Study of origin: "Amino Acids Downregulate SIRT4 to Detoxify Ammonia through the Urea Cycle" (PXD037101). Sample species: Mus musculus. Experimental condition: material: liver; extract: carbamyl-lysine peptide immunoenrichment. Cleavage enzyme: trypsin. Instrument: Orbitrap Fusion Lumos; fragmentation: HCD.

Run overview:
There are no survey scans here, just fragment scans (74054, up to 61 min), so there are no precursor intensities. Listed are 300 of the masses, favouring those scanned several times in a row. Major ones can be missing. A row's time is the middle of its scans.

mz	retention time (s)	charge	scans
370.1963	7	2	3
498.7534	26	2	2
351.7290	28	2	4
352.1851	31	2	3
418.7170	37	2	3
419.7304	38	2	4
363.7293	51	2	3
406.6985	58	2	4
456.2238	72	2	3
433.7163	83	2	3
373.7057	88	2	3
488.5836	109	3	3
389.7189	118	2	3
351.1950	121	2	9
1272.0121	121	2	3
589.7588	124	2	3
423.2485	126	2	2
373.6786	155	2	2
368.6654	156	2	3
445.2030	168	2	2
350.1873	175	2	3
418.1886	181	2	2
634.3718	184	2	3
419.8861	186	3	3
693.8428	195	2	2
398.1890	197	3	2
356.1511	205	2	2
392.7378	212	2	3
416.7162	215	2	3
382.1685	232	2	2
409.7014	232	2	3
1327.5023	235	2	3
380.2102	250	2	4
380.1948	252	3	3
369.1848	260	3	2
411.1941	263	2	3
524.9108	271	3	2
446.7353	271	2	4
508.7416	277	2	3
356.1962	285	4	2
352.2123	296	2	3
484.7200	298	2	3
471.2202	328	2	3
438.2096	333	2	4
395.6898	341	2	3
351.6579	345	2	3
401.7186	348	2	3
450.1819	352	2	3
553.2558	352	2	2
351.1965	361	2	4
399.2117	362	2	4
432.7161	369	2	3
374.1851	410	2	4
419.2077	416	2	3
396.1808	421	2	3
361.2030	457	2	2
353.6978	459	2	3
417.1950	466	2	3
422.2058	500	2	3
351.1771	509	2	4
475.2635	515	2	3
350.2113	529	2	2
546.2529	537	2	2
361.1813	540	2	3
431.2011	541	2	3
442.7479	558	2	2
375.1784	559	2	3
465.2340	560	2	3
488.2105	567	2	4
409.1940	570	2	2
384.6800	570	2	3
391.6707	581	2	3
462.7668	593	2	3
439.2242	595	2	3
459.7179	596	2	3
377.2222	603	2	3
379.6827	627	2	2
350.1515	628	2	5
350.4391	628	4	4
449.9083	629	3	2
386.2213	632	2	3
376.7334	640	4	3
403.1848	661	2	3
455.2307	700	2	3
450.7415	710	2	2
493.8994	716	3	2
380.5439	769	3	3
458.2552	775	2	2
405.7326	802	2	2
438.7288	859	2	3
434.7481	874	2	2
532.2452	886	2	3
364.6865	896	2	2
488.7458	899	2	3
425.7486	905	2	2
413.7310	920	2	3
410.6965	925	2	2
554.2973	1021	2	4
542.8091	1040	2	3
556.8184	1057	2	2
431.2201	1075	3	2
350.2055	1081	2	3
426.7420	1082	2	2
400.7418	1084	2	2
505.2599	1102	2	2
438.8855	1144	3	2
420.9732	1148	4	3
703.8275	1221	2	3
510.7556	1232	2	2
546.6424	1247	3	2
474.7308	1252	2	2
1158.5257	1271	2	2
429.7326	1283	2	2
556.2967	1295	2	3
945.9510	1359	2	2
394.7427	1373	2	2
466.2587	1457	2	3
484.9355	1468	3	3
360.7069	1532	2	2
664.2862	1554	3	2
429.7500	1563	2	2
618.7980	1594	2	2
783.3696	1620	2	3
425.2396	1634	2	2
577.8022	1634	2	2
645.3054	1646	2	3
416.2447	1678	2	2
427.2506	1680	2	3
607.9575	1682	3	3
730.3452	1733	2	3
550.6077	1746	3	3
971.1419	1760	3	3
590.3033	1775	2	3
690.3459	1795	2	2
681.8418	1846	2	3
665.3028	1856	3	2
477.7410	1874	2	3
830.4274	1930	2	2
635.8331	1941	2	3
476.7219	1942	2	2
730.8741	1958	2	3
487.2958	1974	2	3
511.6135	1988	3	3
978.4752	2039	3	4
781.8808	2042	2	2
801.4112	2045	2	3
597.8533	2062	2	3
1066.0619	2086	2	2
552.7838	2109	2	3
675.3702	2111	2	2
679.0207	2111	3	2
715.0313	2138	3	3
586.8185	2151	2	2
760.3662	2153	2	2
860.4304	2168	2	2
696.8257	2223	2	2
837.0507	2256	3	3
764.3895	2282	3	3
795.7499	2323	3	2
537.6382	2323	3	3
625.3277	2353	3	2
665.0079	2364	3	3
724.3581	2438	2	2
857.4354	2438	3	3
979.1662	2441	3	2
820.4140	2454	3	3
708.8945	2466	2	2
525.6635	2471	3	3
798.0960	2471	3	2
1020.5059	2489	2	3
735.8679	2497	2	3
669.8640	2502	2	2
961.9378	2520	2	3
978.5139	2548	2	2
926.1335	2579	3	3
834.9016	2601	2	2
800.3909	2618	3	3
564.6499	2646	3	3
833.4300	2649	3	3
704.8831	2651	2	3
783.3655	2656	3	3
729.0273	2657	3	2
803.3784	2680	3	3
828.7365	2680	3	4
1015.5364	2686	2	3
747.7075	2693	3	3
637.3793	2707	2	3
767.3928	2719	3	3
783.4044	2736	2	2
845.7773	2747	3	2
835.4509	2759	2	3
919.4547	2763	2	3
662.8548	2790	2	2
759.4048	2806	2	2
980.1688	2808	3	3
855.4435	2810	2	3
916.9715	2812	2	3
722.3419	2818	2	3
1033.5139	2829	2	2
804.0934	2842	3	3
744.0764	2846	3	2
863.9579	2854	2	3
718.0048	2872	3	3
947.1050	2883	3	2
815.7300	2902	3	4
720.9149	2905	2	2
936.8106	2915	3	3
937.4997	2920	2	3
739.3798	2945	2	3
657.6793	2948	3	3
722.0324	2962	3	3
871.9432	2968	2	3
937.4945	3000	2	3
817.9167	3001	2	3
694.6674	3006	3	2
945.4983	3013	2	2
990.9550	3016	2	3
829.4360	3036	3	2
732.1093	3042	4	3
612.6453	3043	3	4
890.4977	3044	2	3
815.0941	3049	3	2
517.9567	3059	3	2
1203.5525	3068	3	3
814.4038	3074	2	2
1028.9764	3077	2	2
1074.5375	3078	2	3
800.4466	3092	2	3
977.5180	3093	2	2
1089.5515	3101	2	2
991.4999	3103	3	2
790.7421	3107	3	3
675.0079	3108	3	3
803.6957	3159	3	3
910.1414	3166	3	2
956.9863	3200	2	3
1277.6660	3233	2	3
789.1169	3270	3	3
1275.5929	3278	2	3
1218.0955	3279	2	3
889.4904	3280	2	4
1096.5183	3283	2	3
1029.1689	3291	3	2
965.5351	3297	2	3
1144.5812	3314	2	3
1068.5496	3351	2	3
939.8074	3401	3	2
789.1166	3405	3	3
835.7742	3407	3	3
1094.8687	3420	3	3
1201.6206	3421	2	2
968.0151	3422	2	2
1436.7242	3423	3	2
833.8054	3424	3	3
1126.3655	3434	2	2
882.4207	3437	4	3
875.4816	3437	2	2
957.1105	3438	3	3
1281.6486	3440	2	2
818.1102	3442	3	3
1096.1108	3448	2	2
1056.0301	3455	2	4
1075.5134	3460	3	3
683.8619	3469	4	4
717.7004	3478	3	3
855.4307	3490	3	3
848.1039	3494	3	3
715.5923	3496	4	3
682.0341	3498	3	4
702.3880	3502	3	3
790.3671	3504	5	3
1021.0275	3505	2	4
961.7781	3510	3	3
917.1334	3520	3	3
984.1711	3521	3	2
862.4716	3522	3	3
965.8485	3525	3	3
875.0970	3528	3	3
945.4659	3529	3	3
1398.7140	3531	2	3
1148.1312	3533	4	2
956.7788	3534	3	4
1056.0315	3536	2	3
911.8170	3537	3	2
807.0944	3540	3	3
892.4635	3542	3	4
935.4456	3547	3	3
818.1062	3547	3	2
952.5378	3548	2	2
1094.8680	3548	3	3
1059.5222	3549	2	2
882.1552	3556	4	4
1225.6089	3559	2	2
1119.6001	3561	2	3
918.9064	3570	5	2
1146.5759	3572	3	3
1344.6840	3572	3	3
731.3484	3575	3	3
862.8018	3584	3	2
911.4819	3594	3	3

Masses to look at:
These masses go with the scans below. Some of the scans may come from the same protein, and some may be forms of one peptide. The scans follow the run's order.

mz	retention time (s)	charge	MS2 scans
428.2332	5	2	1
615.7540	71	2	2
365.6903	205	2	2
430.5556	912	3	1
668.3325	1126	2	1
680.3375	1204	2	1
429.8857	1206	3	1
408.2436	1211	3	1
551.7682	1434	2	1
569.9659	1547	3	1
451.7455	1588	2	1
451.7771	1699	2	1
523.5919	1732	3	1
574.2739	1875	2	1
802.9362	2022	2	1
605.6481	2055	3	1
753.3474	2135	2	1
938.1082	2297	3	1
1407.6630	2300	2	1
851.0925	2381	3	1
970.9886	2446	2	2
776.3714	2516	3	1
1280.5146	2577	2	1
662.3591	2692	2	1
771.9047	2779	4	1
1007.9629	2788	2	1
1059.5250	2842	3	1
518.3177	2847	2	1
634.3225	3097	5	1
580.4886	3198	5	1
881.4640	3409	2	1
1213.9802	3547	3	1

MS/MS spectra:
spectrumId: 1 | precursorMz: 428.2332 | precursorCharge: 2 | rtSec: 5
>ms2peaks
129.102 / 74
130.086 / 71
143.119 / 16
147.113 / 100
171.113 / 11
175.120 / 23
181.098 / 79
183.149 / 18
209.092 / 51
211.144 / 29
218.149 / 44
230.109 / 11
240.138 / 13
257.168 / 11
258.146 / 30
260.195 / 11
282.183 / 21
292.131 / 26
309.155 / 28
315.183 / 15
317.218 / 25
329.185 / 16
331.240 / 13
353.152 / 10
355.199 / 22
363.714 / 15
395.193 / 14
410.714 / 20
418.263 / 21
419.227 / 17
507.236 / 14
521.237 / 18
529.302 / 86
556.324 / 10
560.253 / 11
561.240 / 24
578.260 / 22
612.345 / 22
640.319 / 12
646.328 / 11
Ion assignments: none
Candidates, best first: no peptide assigned

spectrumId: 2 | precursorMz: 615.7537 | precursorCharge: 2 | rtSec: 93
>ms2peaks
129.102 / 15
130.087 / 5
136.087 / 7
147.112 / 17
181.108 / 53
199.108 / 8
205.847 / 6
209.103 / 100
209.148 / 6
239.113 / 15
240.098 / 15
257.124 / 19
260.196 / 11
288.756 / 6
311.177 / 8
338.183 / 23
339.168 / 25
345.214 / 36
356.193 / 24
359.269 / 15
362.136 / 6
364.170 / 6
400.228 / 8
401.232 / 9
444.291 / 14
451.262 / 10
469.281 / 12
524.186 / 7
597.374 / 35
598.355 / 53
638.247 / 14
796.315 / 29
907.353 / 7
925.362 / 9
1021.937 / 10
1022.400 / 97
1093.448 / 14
Ion assignments: 129.10 = y1-H2O, 130.09 = y1-NH3, 147.11 = y1, 181.11 = a2, 209.10 = b2, 364.17 = y3, 524.19 = y4, 638.25 = y6, 796.32 = y8, 907.35 = y9-H2O, 925.36 = y9, 1022.40 = y10, 1093.45 = y11
Candidates, best first:
* HAPEGTGGC[+57.0215]C[+57.0215]GK (confidence 99%)
Source protein: Arsenite methyltransferase (As3mt, Q91WU5)

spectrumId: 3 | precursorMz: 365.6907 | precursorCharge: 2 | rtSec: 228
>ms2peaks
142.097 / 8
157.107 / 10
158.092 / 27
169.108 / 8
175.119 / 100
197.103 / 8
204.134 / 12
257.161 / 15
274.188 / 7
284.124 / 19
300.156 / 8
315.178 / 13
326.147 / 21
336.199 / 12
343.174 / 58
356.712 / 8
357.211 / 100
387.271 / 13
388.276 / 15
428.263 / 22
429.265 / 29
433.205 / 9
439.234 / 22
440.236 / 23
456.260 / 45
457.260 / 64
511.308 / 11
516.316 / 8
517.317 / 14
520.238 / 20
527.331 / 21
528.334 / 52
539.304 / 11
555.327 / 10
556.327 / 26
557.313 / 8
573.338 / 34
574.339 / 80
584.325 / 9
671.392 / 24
Ion assignments: 204.13 = y2, 433.21 = y5, 520.24 = y6
Candidates, best first:
* IPSGGDGK (confidence 90%)
Source protein: Integrin alpha-1 (Itga1, Q3V3R4)

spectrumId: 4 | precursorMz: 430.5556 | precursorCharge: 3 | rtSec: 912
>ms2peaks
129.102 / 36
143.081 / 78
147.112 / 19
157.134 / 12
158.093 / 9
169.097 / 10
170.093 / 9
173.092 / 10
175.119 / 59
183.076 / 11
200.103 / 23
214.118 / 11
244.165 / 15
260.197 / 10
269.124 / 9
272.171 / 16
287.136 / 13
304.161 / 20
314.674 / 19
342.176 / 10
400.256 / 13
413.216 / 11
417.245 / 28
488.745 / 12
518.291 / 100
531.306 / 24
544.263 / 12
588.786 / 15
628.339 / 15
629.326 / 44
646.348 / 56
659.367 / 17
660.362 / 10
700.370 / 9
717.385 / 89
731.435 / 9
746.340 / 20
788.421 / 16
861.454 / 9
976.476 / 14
Ion assignments: 157.13 = a2, 158.09 = y1-NH3, 175.12 = y1, 272.17 = y2, 488.75 = y8 2+, 531.31 = y4, 544.26 = y9-H2O 2+, 588.79 = y10 2+, 861.45 = y7, 976.48 = y8
Candidates, best first:
* LAEDSDKMKPR (confidence 99%)
Source protein: Arsenite methyltransferase (As3mt, Q91WU5)

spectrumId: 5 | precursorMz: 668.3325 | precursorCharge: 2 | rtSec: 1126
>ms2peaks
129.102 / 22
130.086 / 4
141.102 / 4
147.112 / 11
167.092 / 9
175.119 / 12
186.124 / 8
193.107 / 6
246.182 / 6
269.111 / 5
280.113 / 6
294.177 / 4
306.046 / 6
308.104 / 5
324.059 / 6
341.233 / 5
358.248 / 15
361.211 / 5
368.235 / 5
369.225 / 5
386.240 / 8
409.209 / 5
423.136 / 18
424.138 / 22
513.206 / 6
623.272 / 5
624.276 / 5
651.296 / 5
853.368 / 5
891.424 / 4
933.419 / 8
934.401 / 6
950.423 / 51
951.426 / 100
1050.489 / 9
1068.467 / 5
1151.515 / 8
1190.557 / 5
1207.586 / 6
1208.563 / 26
Ion assignments: 175.12 = y1, 186.12 = b2, 358.25 = a4, 368.24 = b4-H2O, 386.24 = b4, 853.37 = y7, 950.42 = y8
Candidates, best first:
* KGTVPTEMSTER (confidence 99%)
Source protein: Apolipoprotein B-100 (Apob, E9Q414)

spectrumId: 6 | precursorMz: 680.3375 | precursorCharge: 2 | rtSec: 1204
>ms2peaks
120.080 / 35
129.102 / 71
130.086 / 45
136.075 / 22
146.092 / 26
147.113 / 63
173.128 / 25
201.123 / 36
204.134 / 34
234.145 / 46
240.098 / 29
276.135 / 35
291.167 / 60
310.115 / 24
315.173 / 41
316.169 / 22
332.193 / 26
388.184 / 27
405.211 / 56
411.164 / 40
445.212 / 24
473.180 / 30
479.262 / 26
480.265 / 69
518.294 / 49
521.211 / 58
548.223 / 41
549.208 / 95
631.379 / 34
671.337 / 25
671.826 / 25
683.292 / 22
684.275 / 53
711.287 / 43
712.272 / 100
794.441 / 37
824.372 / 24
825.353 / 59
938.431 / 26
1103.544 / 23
Ion assignments: 129.10 = y1-H2O, 130.09 = y1-NH3, 136.08 = Y immonium, 147.11 = y1, 234.15 = y2, 240.10 = b2-NH3, 291.17 = y3, 310.12 = internal-GDH, 388.18 = y4-NH3, 405.21 = y4, 411.16 = b4-H2O, 473.18 = internal-GDHY, 518.29 = y5, 548.22 = b5-H2O, 549.21 = b5-NH3, 631.38 = y6, 671.34 = precursor-H2O 2+, 671.83 = precursor-NH3 2+, 711.29 = b6-H2O, 712.27 = b6-NH3, 794.44 = y7, 824.37 = b7-H2O, 825.35 = b7-NH3, 938.43 = b8-NH3, 1103.54 = y10
Candidates, best first:
* QQGDHYILNGSK (confidence 99%)
Source protein: Isobutyryl-CoA dehydrogenase, mitochondrial (Acad8, Q9D7B6)

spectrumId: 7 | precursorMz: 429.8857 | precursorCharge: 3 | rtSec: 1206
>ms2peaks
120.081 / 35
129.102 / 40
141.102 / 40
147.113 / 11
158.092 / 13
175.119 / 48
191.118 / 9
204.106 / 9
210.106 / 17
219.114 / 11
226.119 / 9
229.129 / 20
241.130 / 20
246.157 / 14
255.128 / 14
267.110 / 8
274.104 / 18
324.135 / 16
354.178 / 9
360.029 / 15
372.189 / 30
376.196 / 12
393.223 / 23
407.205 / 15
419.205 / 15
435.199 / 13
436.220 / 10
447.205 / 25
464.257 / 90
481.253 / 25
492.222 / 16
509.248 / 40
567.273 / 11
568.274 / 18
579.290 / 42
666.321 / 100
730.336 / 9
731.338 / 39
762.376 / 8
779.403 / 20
Ion assignments: 120.08 = F immonium, 158.09 = y1-NH3, 175.12 = y1, 191.12 = internal-AF-CO, 219.11 = internal-AF, 226.12 = b2-NH3, 229.13 = y2-NH3, 246.16 = y2, 255.13 = b4 2+, 267.11 = internal-EH, 274.10 = internal-SDA, 354.18 = b3-H2O, 372.19 = b3, 376.20 = y3-NH3, 393.22 = y3, 464.26 = y4, 481.25 = a4, 492.22 = b4-NH3, 509.25 = b4, 579.29 = y5, 666.32 = y6, 762.38 = y7-NH3, 779.40 = y7
Candidates, best first:
* [+57.0215]-KGEHLSDAFAR (confidence 60%)
* K[+57.0215]GEHLSDAFAR (confidence 10%)
The peaks do not settle the modification site.
Source protein: Glutathione S-transferase theta-1 (Gstt1, Q64471), if the peptide is right

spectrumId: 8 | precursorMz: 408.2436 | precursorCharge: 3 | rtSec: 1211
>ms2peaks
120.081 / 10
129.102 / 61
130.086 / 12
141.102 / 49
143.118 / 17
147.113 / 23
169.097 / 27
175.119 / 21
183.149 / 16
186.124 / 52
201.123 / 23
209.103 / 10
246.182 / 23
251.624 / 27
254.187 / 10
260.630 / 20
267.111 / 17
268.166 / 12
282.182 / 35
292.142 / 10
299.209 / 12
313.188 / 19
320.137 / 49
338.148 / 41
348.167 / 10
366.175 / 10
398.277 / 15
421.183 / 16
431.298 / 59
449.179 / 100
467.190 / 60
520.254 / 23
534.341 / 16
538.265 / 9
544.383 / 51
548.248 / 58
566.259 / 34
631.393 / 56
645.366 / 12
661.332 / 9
Ion assignments: 129.10 = y1-H2O, 130.09 = y1-NH3, 147.11 = y1, 209.10 = internal-AH, 246.18 = y2, 267.11 = internal-HE, 299.21 = internal-LK[+57.0215], 320.14 = b3-H2O, 338.15 = b3, 398.28 = internal-LK[+57.0215]V, 431.30 = y3, 449.18 = b4-H2O, 467.19 = b4, 538.27 = a5, 544.38 = y4, 548.25 = b5-H2O, 566.26 = b5, 661.33 = b6-H2O
Candidates, best first:
* EAHEVILK[+57.0215]VK (confidence 90%)
Source protein: Glutathione S-transferase theta-1 (Gstt1, Q64471)

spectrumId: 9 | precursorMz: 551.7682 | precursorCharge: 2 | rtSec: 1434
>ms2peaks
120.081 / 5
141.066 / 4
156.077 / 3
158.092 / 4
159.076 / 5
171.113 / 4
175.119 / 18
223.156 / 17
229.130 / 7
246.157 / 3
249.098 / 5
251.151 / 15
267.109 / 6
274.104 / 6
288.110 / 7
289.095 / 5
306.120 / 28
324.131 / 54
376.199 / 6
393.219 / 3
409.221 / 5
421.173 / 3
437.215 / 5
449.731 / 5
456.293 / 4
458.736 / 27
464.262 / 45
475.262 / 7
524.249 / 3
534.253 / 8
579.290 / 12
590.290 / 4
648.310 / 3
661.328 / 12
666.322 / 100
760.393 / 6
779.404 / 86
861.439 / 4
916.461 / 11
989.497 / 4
Ion assignments: 120.08 = F immonium, 158.09 = y1-NH3, 159.08 = a2, 175.12 = y1, 223.16 = internal-HL-CO, 229.13 = y2-NH3, 246.16 = y2, 249.10 = internal-EH-H2O, 251.15 = internal-HL, 267.11 = internal-EH, 274.10 = internal-SDA, 306.12 = b3-H2O, 324.13 = b3, 376.20 = y3-NH3, 409.22 = a4, 421.17 = internal-SDAF, 437.22 = b4, 449.73 = y8-H2O 2+, 458.74 = y8 2+, 464.26 = y4, 524.25 = b5, 579.29 = y5, 648.31 = y6-H2O, 666.32 = y6, 779.40 = y7, 916.46 = y8
Candidates, best first:
* GEHLSDAFAR (confidence 99%)
Source protein: Glutathione S-transferase theta-1 (Gstt1, Q64471)

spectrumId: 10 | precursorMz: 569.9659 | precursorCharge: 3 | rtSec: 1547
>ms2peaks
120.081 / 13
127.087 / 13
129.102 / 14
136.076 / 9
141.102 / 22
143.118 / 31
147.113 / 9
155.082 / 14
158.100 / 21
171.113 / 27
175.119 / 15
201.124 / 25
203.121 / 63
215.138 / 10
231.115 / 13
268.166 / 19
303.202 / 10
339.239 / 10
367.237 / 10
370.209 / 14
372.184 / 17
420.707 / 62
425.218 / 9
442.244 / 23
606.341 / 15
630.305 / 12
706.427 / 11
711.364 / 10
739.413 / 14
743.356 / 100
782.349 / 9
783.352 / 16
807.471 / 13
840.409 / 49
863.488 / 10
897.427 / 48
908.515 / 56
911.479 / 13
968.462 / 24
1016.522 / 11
Ion assignments: 120.08 = F immonium, 136.08 = Y immonium, 175.12 = y1, 442.24 = y4-NH3, 606.34 = y5, 1016.52 = y9
Candidates, best first:
* K[+57.0215]YTEITATHFQGVR (confidence 20%)
* KYTEITATH[+57.0215]FQGVR (confidence 10%)
* KYTE[+57.0215]ITATHFQGVR (confidence 5%)
The peaks do not settle the modification site.
Source protein: Glycogen debranching enzyme (Agl, F8VPN4), if the peptide is right

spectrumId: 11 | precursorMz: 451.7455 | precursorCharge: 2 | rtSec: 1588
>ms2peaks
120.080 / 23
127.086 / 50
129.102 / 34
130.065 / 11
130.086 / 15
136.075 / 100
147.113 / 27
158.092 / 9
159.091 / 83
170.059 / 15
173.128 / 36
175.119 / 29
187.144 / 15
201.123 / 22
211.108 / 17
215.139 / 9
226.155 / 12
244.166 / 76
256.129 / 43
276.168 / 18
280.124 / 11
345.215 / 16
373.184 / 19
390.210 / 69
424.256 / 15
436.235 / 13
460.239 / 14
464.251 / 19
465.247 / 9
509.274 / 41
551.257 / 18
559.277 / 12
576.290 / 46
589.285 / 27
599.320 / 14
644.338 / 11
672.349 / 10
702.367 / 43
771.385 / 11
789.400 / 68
Ion assignments: 129.10 = y1-H2O, 130.09 = y1-NH3, 147.11 = y1, 173.13 = a2, 201.12 = b2, 226.16 = y2-H2O, 244.17 = y2, 345.22 = y3, 460.24 = y4, 589.29 = y5, 702.37 = y6, 771.39 = y7-H2O, 789.40 = y7
Candidates, best first:
* LSLEDTPK (confidence 99%)
Source protein: Apolipoprotein B-100 (Apob, E9Q414)

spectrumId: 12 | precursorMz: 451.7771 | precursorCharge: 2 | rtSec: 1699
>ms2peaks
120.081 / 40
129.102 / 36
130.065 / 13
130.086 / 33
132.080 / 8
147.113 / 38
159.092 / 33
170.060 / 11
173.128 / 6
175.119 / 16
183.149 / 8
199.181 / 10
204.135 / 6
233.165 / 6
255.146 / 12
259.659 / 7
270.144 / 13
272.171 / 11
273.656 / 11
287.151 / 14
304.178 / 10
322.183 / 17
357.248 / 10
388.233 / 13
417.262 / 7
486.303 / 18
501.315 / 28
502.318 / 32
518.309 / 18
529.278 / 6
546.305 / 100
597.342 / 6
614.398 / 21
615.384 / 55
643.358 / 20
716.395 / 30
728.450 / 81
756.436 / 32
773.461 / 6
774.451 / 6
Ion assignments: 120.08 = F immonium, 129.10 = y1-H2O, 130.09 = y1-NH3, 147.11 = y1, 273.66 = b4 2+, 287.15 = b2-NH3, 304.18 = b2, 322.18 = b5 2+, 357.25 = y3, 417.26 = b3, 518.31 = a4, 529.28 = b4-NH3, 546.31 = b4, 643.36 = b5, 728.45 = a6, 756.44 = b6
Candidates, best first:
* FRLEPLK (confidence 90%)
Source protein: Apolipoprotein B-100 (Apob, E9Q414)

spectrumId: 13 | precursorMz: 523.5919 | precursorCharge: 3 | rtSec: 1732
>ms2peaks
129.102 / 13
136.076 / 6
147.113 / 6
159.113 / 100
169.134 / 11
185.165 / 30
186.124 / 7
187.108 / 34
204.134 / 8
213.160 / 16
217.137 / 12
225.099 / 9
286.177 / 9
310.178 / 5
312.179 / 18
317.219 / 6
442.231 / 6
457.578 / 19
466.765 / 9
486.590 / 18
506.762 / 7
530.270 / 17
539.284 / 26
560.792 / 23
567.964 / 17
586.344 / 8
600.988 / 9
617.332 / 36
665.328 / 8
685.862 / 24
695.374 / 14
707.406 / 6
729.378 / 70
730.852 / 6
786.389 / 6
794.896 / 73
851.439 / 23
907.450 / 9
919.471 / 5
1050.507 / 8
Ion assignments: 136.08 = Y immonium, 217.14 = a2, 312.18 = y2
Candidates, best first:
* MLHEYANGLLDHR (confidence 60%)
Source protein: Apolipoprotein B-100 (Apob, E9Q414), if the peptide is right

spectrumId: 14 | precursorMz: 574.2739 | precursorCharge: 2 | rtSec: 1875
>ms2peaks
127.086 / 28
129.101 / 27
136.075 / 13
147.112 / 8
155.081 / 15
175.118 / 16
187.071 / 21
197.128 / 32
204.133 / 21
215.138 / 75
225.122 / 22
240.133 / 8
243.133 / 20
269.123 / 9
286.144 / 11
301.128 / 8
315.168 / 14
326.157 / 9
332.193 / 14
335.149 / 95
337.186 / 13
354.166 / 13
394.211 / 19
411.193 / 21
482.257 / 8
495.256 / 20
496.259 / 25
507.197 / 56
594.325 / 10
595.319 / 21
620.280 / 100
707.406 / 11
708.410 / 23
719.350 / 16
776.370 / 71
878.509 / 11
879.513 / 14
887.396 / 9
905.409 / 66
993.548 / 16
Ion assignments: 175.12 = y1, 187.07 = internal-EG, 215.14 = a2, 225.12 = b2-H2O, 243.13 = b2, 335.15 = y2, 354.17 = b3-H2O, 507.20 = y4, 620.28 = y5, 719.35 = y6, 776.37 = y7, 887.40 = y8-H2O, 905.41 = y8
Candidates, best first:
* ELEGVLGDC[+57.0215]R (confidence 99%)
Source protein: Arsenite methyltransferase (As3mt, Q91WU5)

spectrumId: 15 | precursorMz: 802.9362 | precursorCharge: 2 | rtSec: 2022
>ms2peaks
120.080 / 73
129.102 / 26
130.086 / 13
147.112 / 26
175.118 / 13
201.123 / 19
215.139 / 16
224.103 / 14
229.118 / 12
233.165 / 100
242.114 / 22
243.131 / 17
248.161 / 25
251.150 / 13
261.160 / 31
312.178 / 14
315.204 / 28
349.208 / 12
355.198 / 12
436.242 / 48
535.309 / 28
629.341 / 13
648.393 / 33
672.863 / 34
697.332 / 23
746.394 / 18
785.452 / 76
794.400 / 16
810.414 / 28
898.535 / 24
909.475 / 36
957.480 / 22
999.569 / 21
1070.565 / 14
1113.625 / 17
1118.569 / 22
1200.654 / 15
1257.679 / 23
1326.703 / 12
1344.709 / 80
Ion assignments: 120.08 = F immonium, 129.10 = y1-H2O, 130.09 = y1-NH3, 147.11 = y1, 215.14 = internal-TL, 233.17 = a2, 248.16 = y2, 251.15 = internal-LH, 261.16 = b2, 349.21 = y3, 436.24 = y4, 535.31 = y5, 629.34 = y12 2+, 648.39 = y6, 672.86 = y13 2+, 746.39 = y14 2+, 785.45 = y7, 898.54 = y8, 957.48 = b9, 1070.57 = b10, 1113.63 = y10, 1200.65 = y11, 1257.68 = y12, 1326.70 = y13-H2O, 1344.71 = y13
Candidates, best first:
* LFSGSNTLHLVSTTK (confidence 99%)
Source protein: Apolipoprotein B-100 (Apob, E9Q414)

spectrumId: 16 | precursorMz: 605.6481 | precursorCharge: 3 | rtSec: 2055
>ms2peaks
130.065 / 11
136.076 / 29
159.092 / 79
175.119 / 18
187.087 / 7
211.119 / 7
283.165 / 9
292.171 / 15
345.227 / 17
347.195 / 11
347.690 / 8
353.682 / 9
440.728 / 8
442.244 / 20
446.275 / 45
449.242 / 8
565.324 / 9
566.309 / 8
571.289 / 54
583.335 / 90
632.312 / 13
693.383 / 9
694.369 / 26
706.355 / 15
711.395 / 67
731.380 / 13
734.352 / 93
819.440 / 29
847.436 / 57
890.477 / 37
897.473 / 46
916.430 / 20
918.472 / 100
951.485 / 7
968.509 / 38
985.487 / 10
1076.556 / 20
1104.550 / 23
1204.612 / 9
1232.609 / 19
Ion assignments: 136.08 = Y immonium, 159.09 = W immonium, 175.12 = y1, 211.12 = b2-NH3, 283.17 = y5-H2O 2+, 292.17 = y5 2+, 345.23 = y3, 347.20 = y6-H2O 2+, 347.69 = y6-NH3 2+, 440.73 = y7-NH3 2+, 442.24 = b4, 446.28 = y4, 449.24 = y7 2+, 565.32 = y5-H2O, 566.31 = y5-NH3, 571.29 = b5, 583.34 = y5, 693.38 = y6-H2O, 694.37 = y6-NH3, 706.36 = a6, 711.40 = y6, 734.35 = b6, 819.44 = a7, 847.44 = b7, 890.48 = a8, 897.47 = y7, 918.47 = b8, 951.49 = y8-NH3, 968.51 = y8, 1076.56 = a9, 1104.55 = b9, 1204.61 = a10, 1232.61 = b10
Candidates, best first:
* ARVDEYLAWQHTGLR (confidence 99%)
Source protein: Glutathione S-transferase theta-1 (Gstt1, Q64471)

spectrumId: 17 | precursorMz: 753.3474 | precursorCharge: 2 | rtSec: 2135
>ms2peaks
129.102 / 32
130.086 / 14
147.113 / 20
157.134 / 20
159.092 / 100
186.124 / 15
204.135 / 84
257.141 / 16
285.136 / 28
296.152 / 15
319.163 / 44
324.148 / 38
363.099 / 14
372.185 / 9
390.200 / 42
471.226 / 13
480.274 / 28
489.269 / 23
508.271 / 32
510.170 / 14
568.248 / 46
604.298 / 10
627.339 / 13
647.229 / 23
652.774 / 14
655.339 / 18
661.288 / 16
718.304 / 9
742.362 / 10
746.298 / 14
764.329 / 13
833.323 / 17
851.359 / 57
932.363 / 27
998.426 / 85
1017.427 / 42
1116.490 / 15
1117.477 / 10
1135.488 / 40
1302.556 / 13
Ion assignments: 129.10 = y1-H2O, 130.09 = y1-NH3, 147.11 = y1, 157.13 = a2, 159.09 = W immonium, 186.12 = y2-H2O, 204.14 = y2, 257.14 = internal-HF-CO, 285.14 = internal-HF, 296.15 = internal-WH-CO, 319.16 = y3, 324.15 = internal-WH, 363.10 = internal-SC[+57.0215]D, 372.19 = y4-H2O, 390.20 = y4, 480.27 = a4, 489.27 = y5, 508.27 = b4, 510.17 = internal-FSC[+57.0215]D, 568.25 = y10 2+, 604.30 = y6, 627.34 = a5, 652.77 = y11-NH3 2+, 655.34 = b5, 661.29 = y11 2+, 742.36 = b6, 764.33 = y7, 851.36 = y8, 998.43 = y9, 1017.43 = b8, 1116.49 = b9, 1117.48 = y10-H2O, 1135.49 = y10, 1302.56 = b11
Candidates, best first:
* ALWHFSC[+57.0215]DVADGK (confidence 99%)
Source protein: Glycogen debranching enzyme (Agl, F8VPN4)

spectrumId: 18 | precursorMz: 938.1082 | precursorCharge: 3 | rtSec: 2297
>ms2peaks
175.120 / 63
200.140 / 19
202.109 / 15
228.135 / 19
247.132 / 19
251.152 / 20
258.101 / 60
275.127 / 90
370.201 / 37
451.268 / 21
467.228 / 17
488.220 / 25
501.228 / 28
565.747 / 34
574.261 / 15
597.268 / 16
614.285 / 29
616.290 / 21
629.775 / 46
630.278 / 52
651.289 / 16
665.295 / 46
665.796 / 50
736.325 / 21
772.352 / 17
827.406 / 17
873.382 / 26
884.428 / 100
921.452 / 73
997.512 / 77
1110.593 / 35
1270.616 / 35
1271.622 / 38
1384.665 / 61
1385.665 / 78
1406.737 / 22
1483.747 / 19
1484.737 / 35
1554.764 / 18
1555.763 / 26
Ion assignments: 175.12 = y1, 247.13 = a2, 251.15 = internal-HL, 275.13 = b2, 370.20 = b3-H2O, 467.23 = y3, 501.23 = b8 2+, 565.75 = b9 2+, 597.27 = y4-NH3, 614.29 = y4, 629.78 = b10 2+, 630.28 = b10 2+ isotope, 665.30 = b11 2+, 665.80 = b11 2+ isotope, 736.33 = b6, 827.41 = y6, 873.38 = b7, 884.43 = y7, 997.51 = y8, 1110.59 = y9, 1270.62 = y10, 1271.62 = y10 isotope, 1384.67 = y11, 1385.67 = y11 isotope, 1483.75 = y12, 1554.76 = y13, 1555.76 = y13 isotope
Candidates, best first:
* HHLTSC[+57.0215]HQEQAVNC[+57.0215]LLGNVFYER (confidence 99%)
Source protein: Glycogen debranching enzyme (Agl, F8VPN4)

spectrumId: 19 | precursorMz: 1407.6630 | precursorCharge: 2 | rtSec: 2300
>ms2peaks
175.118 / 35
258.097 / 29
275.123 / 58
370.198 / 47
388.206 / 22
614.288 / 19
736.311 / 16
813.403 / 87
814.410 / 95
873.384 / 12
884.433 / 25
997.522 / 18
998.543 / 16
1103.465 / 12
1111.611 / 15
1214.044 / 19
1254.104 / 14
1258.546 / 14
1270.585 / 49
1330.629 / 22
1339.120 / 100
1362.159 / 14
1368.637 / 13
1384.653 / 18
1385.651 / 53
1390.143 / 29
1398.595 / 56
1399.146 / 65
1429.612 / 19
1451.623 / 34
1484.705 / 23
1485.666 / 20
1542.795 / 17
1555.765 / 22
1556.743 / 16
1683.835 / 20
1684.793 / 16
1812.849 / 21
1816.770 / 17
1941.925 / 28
Ion assignments: 175.12 = y1, 275.12 = b2, 370.20 = b3-H2O, 388.21 = b3, 614.29 = y4, 736.31 = b6, 873.38 = b7, 884.43 = y7, 997.52 = y8, 1258.55 = b10, 1368.64 = y11-NH3, 1385.65 = y11, 1484.71 = y12, 1555.77 = y13, 1683.84 = y14, 1812.85 = y15, 1816.77 = b15
Candidates, best first:
* HHLTSC[+57.0215]HQEQAVN[+0.9840]C[+57.0215]LLGNVFYER at M+1 (confidence 90%)
Source protein: Glycogen debranching enzyme (Agl, F8VPN4)

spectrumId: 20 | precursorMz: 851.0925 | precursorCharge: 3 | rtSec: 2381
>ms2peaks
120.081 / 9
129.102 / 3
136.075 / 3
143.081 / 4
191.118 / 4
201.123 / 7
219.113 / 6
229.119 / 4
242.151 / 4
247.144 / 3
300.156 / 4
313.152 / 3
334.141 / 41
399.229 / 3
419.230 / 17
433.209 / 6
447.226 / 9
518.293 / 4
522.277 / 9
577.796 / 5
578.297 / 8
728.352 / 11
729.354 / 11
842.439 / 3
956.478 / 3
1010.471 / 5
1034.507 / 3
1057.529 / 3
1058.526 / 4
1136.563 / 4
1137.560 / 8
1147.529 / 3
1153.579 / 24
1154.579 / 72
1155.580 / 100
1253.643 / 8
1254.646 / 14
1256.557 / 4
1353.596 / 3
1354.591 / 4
Ion assignments: 120.08 = F immonium, 242.15 = b2, 1010.47 = y9, 1147.53 = y10
Candidates, best first:
* IQELGPEHILC[+57.0215]LHSTTAC[+57.0215]FAPR at M+1 (confidence 55%)
Source protein: O-phosphoseryl-tRNA(Sec) selenium transferase (Sepsecs, Q6P6M7), if the peptide is right

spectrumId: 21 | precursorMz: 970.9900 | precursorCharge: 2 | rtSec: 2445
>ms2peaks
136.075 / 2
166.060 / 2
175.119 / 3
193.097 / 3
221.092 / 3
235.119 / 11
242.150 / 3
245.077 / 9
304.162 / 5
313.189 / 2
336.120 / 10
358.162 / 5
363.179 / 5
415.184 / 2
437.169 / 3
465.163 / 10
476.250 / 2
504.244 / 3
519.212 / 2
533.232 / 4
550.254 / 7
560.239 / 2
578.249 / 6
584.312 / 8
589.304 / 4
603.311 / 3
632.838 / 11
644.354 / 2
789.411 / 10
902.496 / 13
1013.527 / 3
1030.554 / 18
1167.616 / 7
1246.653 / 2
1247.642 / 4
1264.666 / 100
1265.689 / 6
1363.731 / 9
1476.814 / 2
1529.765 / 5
Ion assignments: 136.08 = Y immonium, 175.12 = y1, 193.10 = a2, 221.09 = b2, 235.12 = internal-PH, 242.15 = internal-QI, 245.08 = internal-DE, 304.16 = y2, 336.12 = b3, 358.16 = internal-DEL, 363.18 = internal-PHQ, 437.17 = a4, 465.16 = b4, 504.24 = y4, 550.25 = a5, 560.24 = b5-H2O, 578.25 = b5, 584.31 = y10 2+, 603.31 = y5, 632.84 = y11 2+, 789.41 = y7, 902.50 = y8, 1013.53 = y9-NH3, 1030.55 = y9, 1167.62 = y10, 1246.65 = y11-H2O, 1247.64 = y11-NH3, 1264.67 = y11, 1363.73 = y12, 1476.81 = y13
Candidates, best first:
* GYDELVPHQISVVAEER (confidence 99%)
Source protein: Glycogen debranching enzyme (Agl, F8VPN4)

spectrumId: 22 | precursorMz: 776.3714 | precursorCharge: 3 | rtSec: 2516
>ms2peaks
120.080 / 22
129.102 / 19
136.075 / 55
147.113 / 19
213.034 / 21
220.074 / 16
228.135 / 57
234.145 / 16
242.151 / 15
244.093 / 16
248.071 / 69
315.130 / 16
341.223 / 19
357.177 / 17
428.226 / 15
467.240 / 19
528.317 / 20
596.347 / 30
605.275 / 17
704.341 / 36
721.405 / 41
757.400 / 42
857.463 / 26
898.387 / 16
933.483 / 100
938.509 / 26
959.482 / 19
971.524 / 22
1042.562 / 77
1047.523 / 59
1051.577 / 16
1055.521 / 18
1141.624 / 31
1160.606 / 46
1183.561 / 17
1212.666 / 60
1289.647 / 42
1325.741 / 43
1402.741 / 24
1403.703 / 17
Ion assignments: 120.08 = F immonium, 129.10 = y1-H2O, 136.08 = Y immonium, 147.11 = y1, 220.07 = a2, 228.14 = internal-LN, 234.15 = y2, 242.15 = internal-QL, 244.09 = internal-DQ, 248.07 = b2, 315.13 = internal-ADQ, 357.18 = internal-DQL, 428.23 = internal-SRPS, 467.24 = y8 2+, 721.41 = y6, 757.40 = y13-NH3 2+, 933.48 = y8, 1047.52 = y9, 1160.61 = y10, 1289.65 = y11, 1402.74 = y12
Candidates, best first:
* SC[+57.0215]YSLADQLELNPDFSRPSK (confidence 90%)
Source protein: Glycogen debranching enzyme (Agl, F8VPN4)

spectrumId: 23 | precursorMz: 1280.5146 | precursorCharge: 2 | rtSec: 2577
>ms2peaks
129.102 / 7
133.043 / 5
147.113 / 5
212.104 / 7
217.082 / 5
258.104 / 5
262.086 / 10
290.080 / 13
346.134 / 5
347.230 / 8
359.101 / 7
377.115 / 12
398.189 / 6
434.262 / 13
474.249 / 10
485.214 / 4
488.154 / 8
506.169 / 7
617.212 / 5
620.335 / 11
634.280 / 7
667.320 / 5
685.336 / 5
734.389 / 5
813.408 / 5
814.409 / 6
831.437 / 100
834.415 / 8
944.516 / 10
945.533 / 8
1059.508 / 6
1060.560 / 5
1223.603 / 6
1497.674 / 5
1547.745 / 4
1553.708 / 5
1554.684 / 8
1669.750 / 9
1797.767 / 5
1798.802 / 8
Ion assignments: 129.10 = y1-H2O, 133.04 = a1, 147.11 = y1, 212.10 = internal-PN, 217.08 = internal-ES, 262.09 = a2, 290.08 = b2, 347.23 = y3, 359.10 = b3-H2O, 377.12 = b3, 434.26 = y4, 485.21 = internal-PNWS, 488.15 = b4-H2O, 620.34 = y5, 685.34 = internal-PNWSSL, 734.39 = y6, 814.41 = y7-NH3, 831.44 = y7, 944.52 = y8, 1553.71 = y14, 1797.77 = y16
Candidates, best first:
* C[+57.0215]ESEEQEDGGGC[+57.0215]YDIPNWSSLK (confidence 99%)
Source protein: Glycogen debranching enzyme (Agl, F8VPN4)

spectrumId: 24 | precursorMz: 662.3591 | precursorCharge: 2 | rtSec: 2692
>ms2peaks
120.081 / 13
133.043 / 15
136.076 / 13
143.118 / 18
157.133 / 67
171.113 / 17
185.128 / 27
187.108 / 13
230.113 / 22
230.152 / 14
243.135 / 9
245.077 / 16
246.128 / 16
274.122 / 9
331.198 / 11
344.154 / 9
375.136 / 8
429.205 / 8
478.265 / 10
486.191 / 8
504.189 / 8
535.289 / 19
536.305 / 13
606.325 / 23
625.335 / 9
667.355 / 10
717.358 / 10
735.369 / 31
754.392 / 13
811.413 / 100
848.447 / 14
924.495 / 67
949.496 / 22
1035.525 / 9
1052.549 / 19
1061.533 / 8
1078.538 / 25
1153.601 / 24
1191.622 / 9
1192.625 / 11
Ion assignments: 120.08 = F immonium, 143.12 = a2, 171.11 = b2, 667.36 = y5, 754.39 = y6, 811.41 = y7, 924.50 = y8, 1035.53 = y9-NH3, 1052.55 = y9, 1153.60 = y10
Candidates, best first:
* AVTQLGSMLFTR (confidence 99%)
Source protein: O-phosphoseryl-tRNA(Sec) selenium transferase (Sepsecs, Q6P6M7)

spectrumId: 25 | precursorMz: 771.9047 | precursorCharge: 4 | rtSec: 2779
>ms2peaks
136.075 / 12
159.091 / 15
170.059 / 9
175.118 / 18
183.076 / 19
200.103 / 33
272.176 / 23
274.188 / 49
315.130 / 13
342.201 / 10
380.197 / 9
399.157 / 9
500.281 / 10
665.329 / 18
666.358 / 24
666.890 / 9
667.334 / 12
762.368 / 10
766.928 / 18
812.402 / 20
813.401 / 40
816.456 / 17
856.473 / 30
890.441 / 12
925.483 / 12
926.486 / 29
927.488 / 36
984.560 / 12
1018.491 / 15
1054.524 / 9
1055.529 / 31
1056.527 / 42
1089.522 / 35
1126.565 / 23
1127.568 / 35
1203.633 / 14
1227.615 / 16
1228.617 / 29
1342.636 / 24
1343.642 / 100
Ion assignments: 136.08 = Y immonium, 159.09 = W immonium, 175.12 = y1, 272.18 = a2, 766.93 = y13 2+, 816.46 = y14 2+, 856.47 = y7, 984.56 = y8, 1203.63 = y21 2+
Candidates, best first:
* WILEHPESAYNLVNSPHLKPAWVLDR (confidence 60%)
Source protein: Glycogen debranching enzyme (Agl, F8VPN4), if the peptide is right
Probably mixed in: AQDTAELFFEDVR, charge 2, m/z 770.87; its peaks: 200.10 = b2, 274.19 = y2, 315.13 = b3, 665.33 = y5, 925.48 = y7, 1054.52 = y8

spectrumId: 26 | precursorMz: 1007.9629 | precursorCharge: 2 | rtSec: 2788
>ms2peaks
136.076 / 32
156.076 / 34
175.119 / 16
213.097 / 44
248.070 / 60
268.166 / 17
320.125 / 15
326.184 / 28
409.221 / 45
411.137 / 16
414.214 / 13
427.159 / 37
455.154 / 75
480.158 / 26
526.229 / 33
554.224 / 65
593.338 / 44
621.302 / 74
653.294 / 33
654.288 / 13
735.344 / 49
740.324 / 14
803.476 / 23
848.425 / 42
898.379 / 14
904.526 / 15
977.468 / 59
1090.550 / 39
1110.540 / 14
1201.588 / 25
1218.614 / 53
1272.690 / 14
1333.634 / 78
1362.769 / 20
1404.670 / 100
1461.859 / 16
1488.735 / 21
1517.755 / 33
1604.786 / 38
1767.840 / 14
Relative to scan 22, the neutral mass is about 312.18 Da lighter. Recurring here: that scan's b2. Moved by the same mass: scan 22's y6 to 409.22 (y3 here), y8 to 621.30 (y5 here), y9 to 735.34 (y6 here), y10 to 848.43 (y7 here), y11 to 977.47 (y8 here).
Ion assignments: 136.08 = Y immonium, 175.12 = y1, 248.07 = b2, 409.22 = y3, 411.14 = b3, 480.16 = b4-H2O, 621.30 = y5, 735.34 = y6, 848.43 = y7, 977.47 = y8, 1090.55 = y9, 1201.59 = y10-NH3, 1218.61 = y10, 1333.63 = y11, 1404.67 = y12, 1517.76 = y13, 1604.79 = y14, 1767.84 = y15
Candidates, best first:
* SC[+57.0215]YSLADQLELNPDFSR (confidence 99%)
Source protein: Glycogen debranching enzyme (Agl, F8VPN4)

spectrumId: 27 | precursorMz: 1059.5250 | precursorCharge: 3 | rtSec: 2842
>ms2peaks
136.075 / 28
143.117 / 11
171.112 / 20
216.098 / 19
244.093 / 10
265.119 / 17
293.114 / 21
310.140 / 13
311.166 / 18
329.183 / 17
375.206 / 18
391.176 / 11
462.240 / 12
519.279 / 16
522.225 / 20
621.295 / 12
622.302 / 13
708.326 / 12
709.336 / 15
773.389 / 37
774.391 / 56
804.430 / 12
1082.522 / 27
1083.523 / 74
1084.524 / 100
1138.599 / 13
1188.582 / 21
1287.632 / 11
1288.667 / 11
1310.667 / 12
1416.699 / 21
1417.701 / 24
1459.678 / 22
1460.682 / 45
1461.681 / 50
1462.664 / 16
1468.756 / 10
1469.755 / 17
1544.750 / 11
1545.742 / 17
Ion assignments: 136.08 = Y immonium, 265.12 = a2, 293.11 = b2, 391.18 = y3, 519.28 = y4, 773.39 = b13 2+, 804.43 = b6, 1138.60 = y9, 1188.58 = b10, 1287.63 = b11, 1310.67 = y11, 1416.70 = b12, 1417.70 = b12 isotope, 1468.76 = y13, 1469.76 = y13 isotope, 1545.74 = b13
Candidates, best first:
* YELELRPTGEVEQ[+0.9840]YSATATYELLKEDK (confidence 30%)
* YELELRPTGEVEQYSATATYELLKEDK at M+1 (confidence 10%)
Source protein: Apolipoprotein B-100 (Apob, E9Q414), if the peptide is right

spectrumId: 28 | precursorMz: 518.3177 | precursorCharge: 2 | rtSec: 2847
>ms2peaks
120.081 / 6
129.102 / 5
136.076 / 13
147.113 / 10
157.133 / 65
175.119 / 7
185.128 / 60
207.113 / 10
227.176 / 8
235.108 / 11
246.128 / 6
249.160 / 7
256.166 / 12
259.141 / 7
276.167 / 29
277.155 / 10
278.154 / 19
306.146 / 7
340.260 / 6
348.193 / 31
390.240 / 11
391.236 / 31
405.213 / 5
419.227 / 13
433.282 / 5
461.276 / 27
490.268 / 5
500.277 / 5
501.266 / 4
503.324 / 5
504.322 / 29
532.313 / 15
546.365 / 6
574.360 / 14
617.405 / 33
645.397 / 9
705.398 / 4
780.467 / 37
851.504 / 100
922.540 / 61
Ion assignments: 129.10 = y1-H2O, 136.08 = Y immonium, 147.11 = y1, 157.13 = a2, 185.13 = b2, 207.11 = internal-AY-CO, 227.18 = internal-LL, 235.11 = internal-AY, 249.16 = internal-YL-CO, 256.17 = b3, 277.16 = internal-YL, 278.15 = y2, 306.15 = internal-AAY, 340.26 = internal-LLL, 348.19 = internal-AYL, 390.24 = internal-YLL, 391.24 = y3, 419.23 = b4, 461.28 = internal-AYLL, 503.32 = internal-YLLL, 504.32 = y4, 532.31 = b5, 617.41 = y5, 645.40 = b6, 780.47 = y6, 851.50 = y7, 922.54 = y8
Candidates, best first:
* LAAYLLLMK (confidence 99%)
Source protein: Apolipoprotein B-100 (Apob, E9Q414)

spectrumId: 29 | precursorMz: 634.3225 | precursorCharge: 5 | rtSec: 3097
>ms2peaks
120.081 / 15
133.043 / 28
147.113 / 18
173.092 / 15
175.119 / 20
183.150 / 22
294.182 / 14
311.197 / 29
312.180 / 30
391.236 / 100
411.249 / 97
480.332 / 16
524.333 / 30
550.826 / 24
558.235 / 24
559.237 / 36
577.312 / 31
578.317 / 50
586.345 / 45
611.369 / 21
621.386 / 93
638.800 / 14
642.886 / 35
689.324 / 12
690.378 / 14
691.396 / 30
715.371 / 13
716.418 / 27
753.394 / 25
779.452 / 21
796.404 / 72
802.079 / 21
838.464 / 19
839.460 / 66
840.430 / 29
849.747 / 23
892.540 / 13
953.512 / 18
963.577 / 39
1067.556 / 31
Ion assignments: 120.08 = F immonium, 133.04 = C(cam) immonium, 175.12 = y1, 311.20 = y5 2+, 312.18 = y2, 391.24 = b11 3+, 411.25 = y3, 480.33 = b4, 524.33 = y4, 550.83 = b10 2+, 586.35 = b11 2+, 611.37 = b5, 621.39 = y5, 638.80 = y10 2+, 642.89 = b12 2+, 689.32 = y11 2+, 691.40 = b6-NH3, 715.37 = b19 3+, 716.42 = b13 2+, 753.39 = b20 3+, 796.40 = b21 3+, 839.46 = b15 2+, 849.75 = b22 3+, 892.54 = b8, 963.58 = b9
Candidates, best first:
* LRPLMPAIAHALFMDITHDNEC[+57.0215]PIVHR (confidence 90%)
Source protein: Glycogen debranching enzyme (Agl, F8VPN4)

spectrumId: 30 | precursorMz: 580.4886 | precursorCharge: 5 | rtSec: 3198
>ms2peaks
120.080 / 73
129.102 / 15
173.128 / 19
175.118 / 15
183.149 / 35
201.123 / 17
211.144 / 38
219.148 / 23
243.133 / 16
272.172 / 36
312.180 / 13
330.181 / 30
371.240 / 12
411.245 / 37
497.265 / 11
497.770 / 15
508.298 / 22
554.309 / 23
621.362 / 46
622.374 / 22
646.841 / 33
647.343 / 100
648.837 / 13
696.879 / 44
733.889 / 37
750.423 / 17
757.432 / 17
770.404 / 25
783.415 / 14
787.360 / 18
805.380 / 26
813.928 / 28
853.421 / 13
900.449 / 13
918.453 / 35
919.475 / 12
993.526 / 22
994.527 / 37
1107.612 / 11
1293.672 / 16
Compared with scan 29, this peptide measures about 269.17 Da lighter. The peaks in common include that scan's y1, y2 and y3.
Ion assignments: 120.08 = F immonium, 175.12 = y1, 183.15 = a2, 211.14 = b2, 312.18 = y2, 411.25 = y3, 647.34 = b12 2+, 1293.67 = b12
Candidates, best first:
* PLMPAIAHALFMDITHDNEC[+57.0215]PIVHR (confidence 60%)
Source protein: Glycogen debranching enzyme (Agl, F8VPN4), if the peptide is right

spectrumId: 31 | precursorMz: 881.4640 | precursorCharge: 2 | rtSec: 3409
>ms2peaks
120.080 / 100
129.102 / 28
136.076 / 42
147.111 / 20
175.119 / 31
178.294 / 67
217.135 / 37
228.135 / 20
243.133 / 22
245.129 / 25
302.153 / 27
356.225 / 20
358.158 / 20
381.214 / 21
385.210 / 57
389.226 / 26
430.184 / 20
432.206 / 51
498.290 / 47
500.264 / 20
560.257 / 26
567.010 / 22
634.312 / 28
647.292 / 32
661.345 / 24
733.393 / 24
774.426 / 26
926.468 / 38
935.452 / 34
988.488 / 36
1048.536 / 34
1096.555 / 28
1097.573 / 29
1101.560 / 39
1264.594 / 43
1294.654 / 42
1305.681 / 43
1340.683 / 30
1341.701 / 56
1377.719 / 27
Ion assignments: 136.08 = Y immonium, 175.12 = y1, 385.21 = b3, 432.21 = y3, 498.29 = b4, 560.26 = y4, 647.29 = y5, 661.35 = b5, 774.43 = b6, 988.49 = y8, 1101.56 = y9, 1377.72 = y11
Candidates, best first:
* [+43.0058]-VLELYLDLLSQPC[+57.0215]R (confidence 90%)
Source protein: Glutathione S-transferase theta-1 (Gstt1, Q64471)

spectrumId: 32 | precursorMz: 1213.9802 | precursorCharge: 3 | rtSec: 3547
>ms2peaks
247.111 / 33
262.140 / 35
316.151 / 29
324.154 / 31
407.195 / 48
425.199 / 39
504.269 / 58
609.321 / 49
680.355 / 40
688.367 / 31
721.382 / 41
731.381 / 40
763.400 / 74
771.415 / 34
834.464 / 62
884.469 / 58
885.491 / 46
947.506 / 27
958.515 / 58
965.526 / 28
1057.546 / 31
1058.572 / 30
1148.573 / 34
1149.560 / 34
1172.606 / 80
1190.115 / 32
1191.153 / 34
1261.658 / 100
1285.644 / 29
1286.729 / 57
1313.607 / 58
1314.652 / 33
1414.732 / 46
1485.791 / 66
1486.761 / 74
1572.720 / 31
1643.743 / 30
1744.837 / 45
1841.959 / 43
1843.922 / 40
Ion assignments: 262.14 = y2, 324.15 = internal-PPE, 425.20 = internal-PPET, 504.27 = y4, 609.32 = internal-PPETLA, 721.38 = b6, 731.38 = y6, 834.46 = b7, 958.52 = y8, 1148.57 = b10, 1172.61 = y10, 1190.12 = y22 2+, 1261.66 = b11, 1414.73 = y12, 1485.79 = y13, 1841.96 = y17
Candidates, best first:
* VMFPVFLGEQIPPETLAATLAELDVNLQVLEDK (confidence 90%)
Source protein: Glutathione S-transferase theta-1 (Gstt1, Q64471)

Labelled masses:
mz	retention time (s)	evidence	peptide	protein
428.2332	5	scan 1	not assigned	-
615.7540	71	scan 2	HAPEGTGGC[+57.0215]C[+57.0215]GK	As3mt
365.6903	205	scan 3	IPSGGDGK	Itga1
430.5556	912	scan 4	LAEDSDKMKPR	As3mt
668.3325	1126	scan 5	KGTVPTEMSTER	Apob
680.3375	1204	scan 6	QQGDHYILNGSK	Acad8
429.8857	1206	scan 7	[+57.0215]-KGEHLSDAFAR (uncertain)	Gstt1, if the peptide is right
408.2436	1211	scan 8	EAHEVILK[+57.0215]VK	Gstt1
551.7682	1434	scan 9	GEHLSDAFAR	Gstt1
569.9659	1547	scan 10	K[+57.0215]YTEITATHFQGVR (only a guess)	Agl, if the peptide is right
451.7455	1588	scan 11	LSLEDTPK	Apob
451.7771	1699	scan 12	FRLEPLK	Apob
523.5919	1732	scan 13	MLHEYANGLLDHR (uncertain)	Apob, if the peptide is right
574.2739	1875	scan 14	ELEGVLGDC[+57.0215]R	As3mt
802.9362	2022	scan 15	LFSGSNTLHLVSTTK	Apob
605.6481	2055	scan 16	ARVDEYLAWQHTGLR	Gstt1
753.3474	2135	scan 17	ALWHFSC[+57.0215]DVADGK	Agl
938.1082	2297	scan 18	HHLTSC[+57.0215]HQEQAVNC[+57.0215]LLGNVFYER	Agl
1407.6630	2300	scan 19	HHLTSC[+57.0215]HQEQAVN[+0.9840]C[+57.0215]LLGNVFYER at M+1	Agl
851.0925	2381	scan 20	IQELGPEHILC[+57.0215]LHSTTAC[+57.0215]FAPR at M+1 (uncertain)	Sepsecs, if the peptide is right
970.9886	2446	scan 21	GYDELVPHQISVVAEER	Agl
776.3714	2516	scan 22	SC[+57.0215]YSLADQLELNPDFSRPSK	Agl
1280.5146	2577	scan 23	C[+57.0215]ESEEQEDGGGC[+57.0215]YDIPNWSSLK	Agl
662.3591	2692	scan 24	AVTQLGSMLFTR	Sepsecs
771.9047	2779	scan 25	WILEHPESAYNLVNSPHLKPAWVLDR (uncertain)	Agl, if the peptide is right
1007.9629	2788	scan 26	SC[+57.0215]YSLADQLELNPDFSR	Agl
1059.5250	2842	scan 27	YELELRPTGEVEQ[+0.9840]YSATATYELLKEDK (only a guess)	Apob, if the peptide is right
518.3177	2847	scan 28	LAAYLLLMK	Apob
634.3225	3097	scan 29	LRPLMPAIAHALFMDITHDNEC[+57.0215]PIVHR	Agl
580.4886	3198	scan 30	PLMPAIAHALFMDITHDNEC[+57.0215]PIVHR (uncertain)	Agl, if the peptide is right
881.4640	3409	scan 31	[+43.0058]-VLELYLDLLSQPC[+57.0215]R	Gstt1
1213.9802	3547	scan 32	VMFPVFLGEQIPPETLAATLAELDVNLQVLEDK	Gstt1

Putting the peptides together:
- Scans 2, 4 and 14: 3 peptides of Arsenite methyltransferase (As3mt, Q91WU5). These scans cover residues 243-252 and 350-372 of its 376 residues.
- Scans 5, 11, 12, 15 and 28: 5 peptides of Apolipoprotein B-100 (Apob, E9Q414). These scans cover residues 196-207, 286-293, 559-567, 935-949 and 1814-1820 of its 4505 residues. Scans 13 and 27 may belong here too.
- Scans 8, 9, 16, 31 and 32: 5 peptides of Glutathione S-transferase theta-1 (Gstt1, Q64471). These scans cover residues 2-15, 38-47, 93-107, 118-150 and 209-218 of its 240 residues. Scan 7 may belong here too.
- Scans 17, 18, 19, 21, 22, 23, 26 and 29: 7 peptides of Glycogen debranching enzyme (Agl, F8VPN4). These scans cover residues 171-190, 253-265, 386-408, 609-635, 659-675 and 911-932 of its 1532 residues. Scans 10, 25 and 30 may belong here too.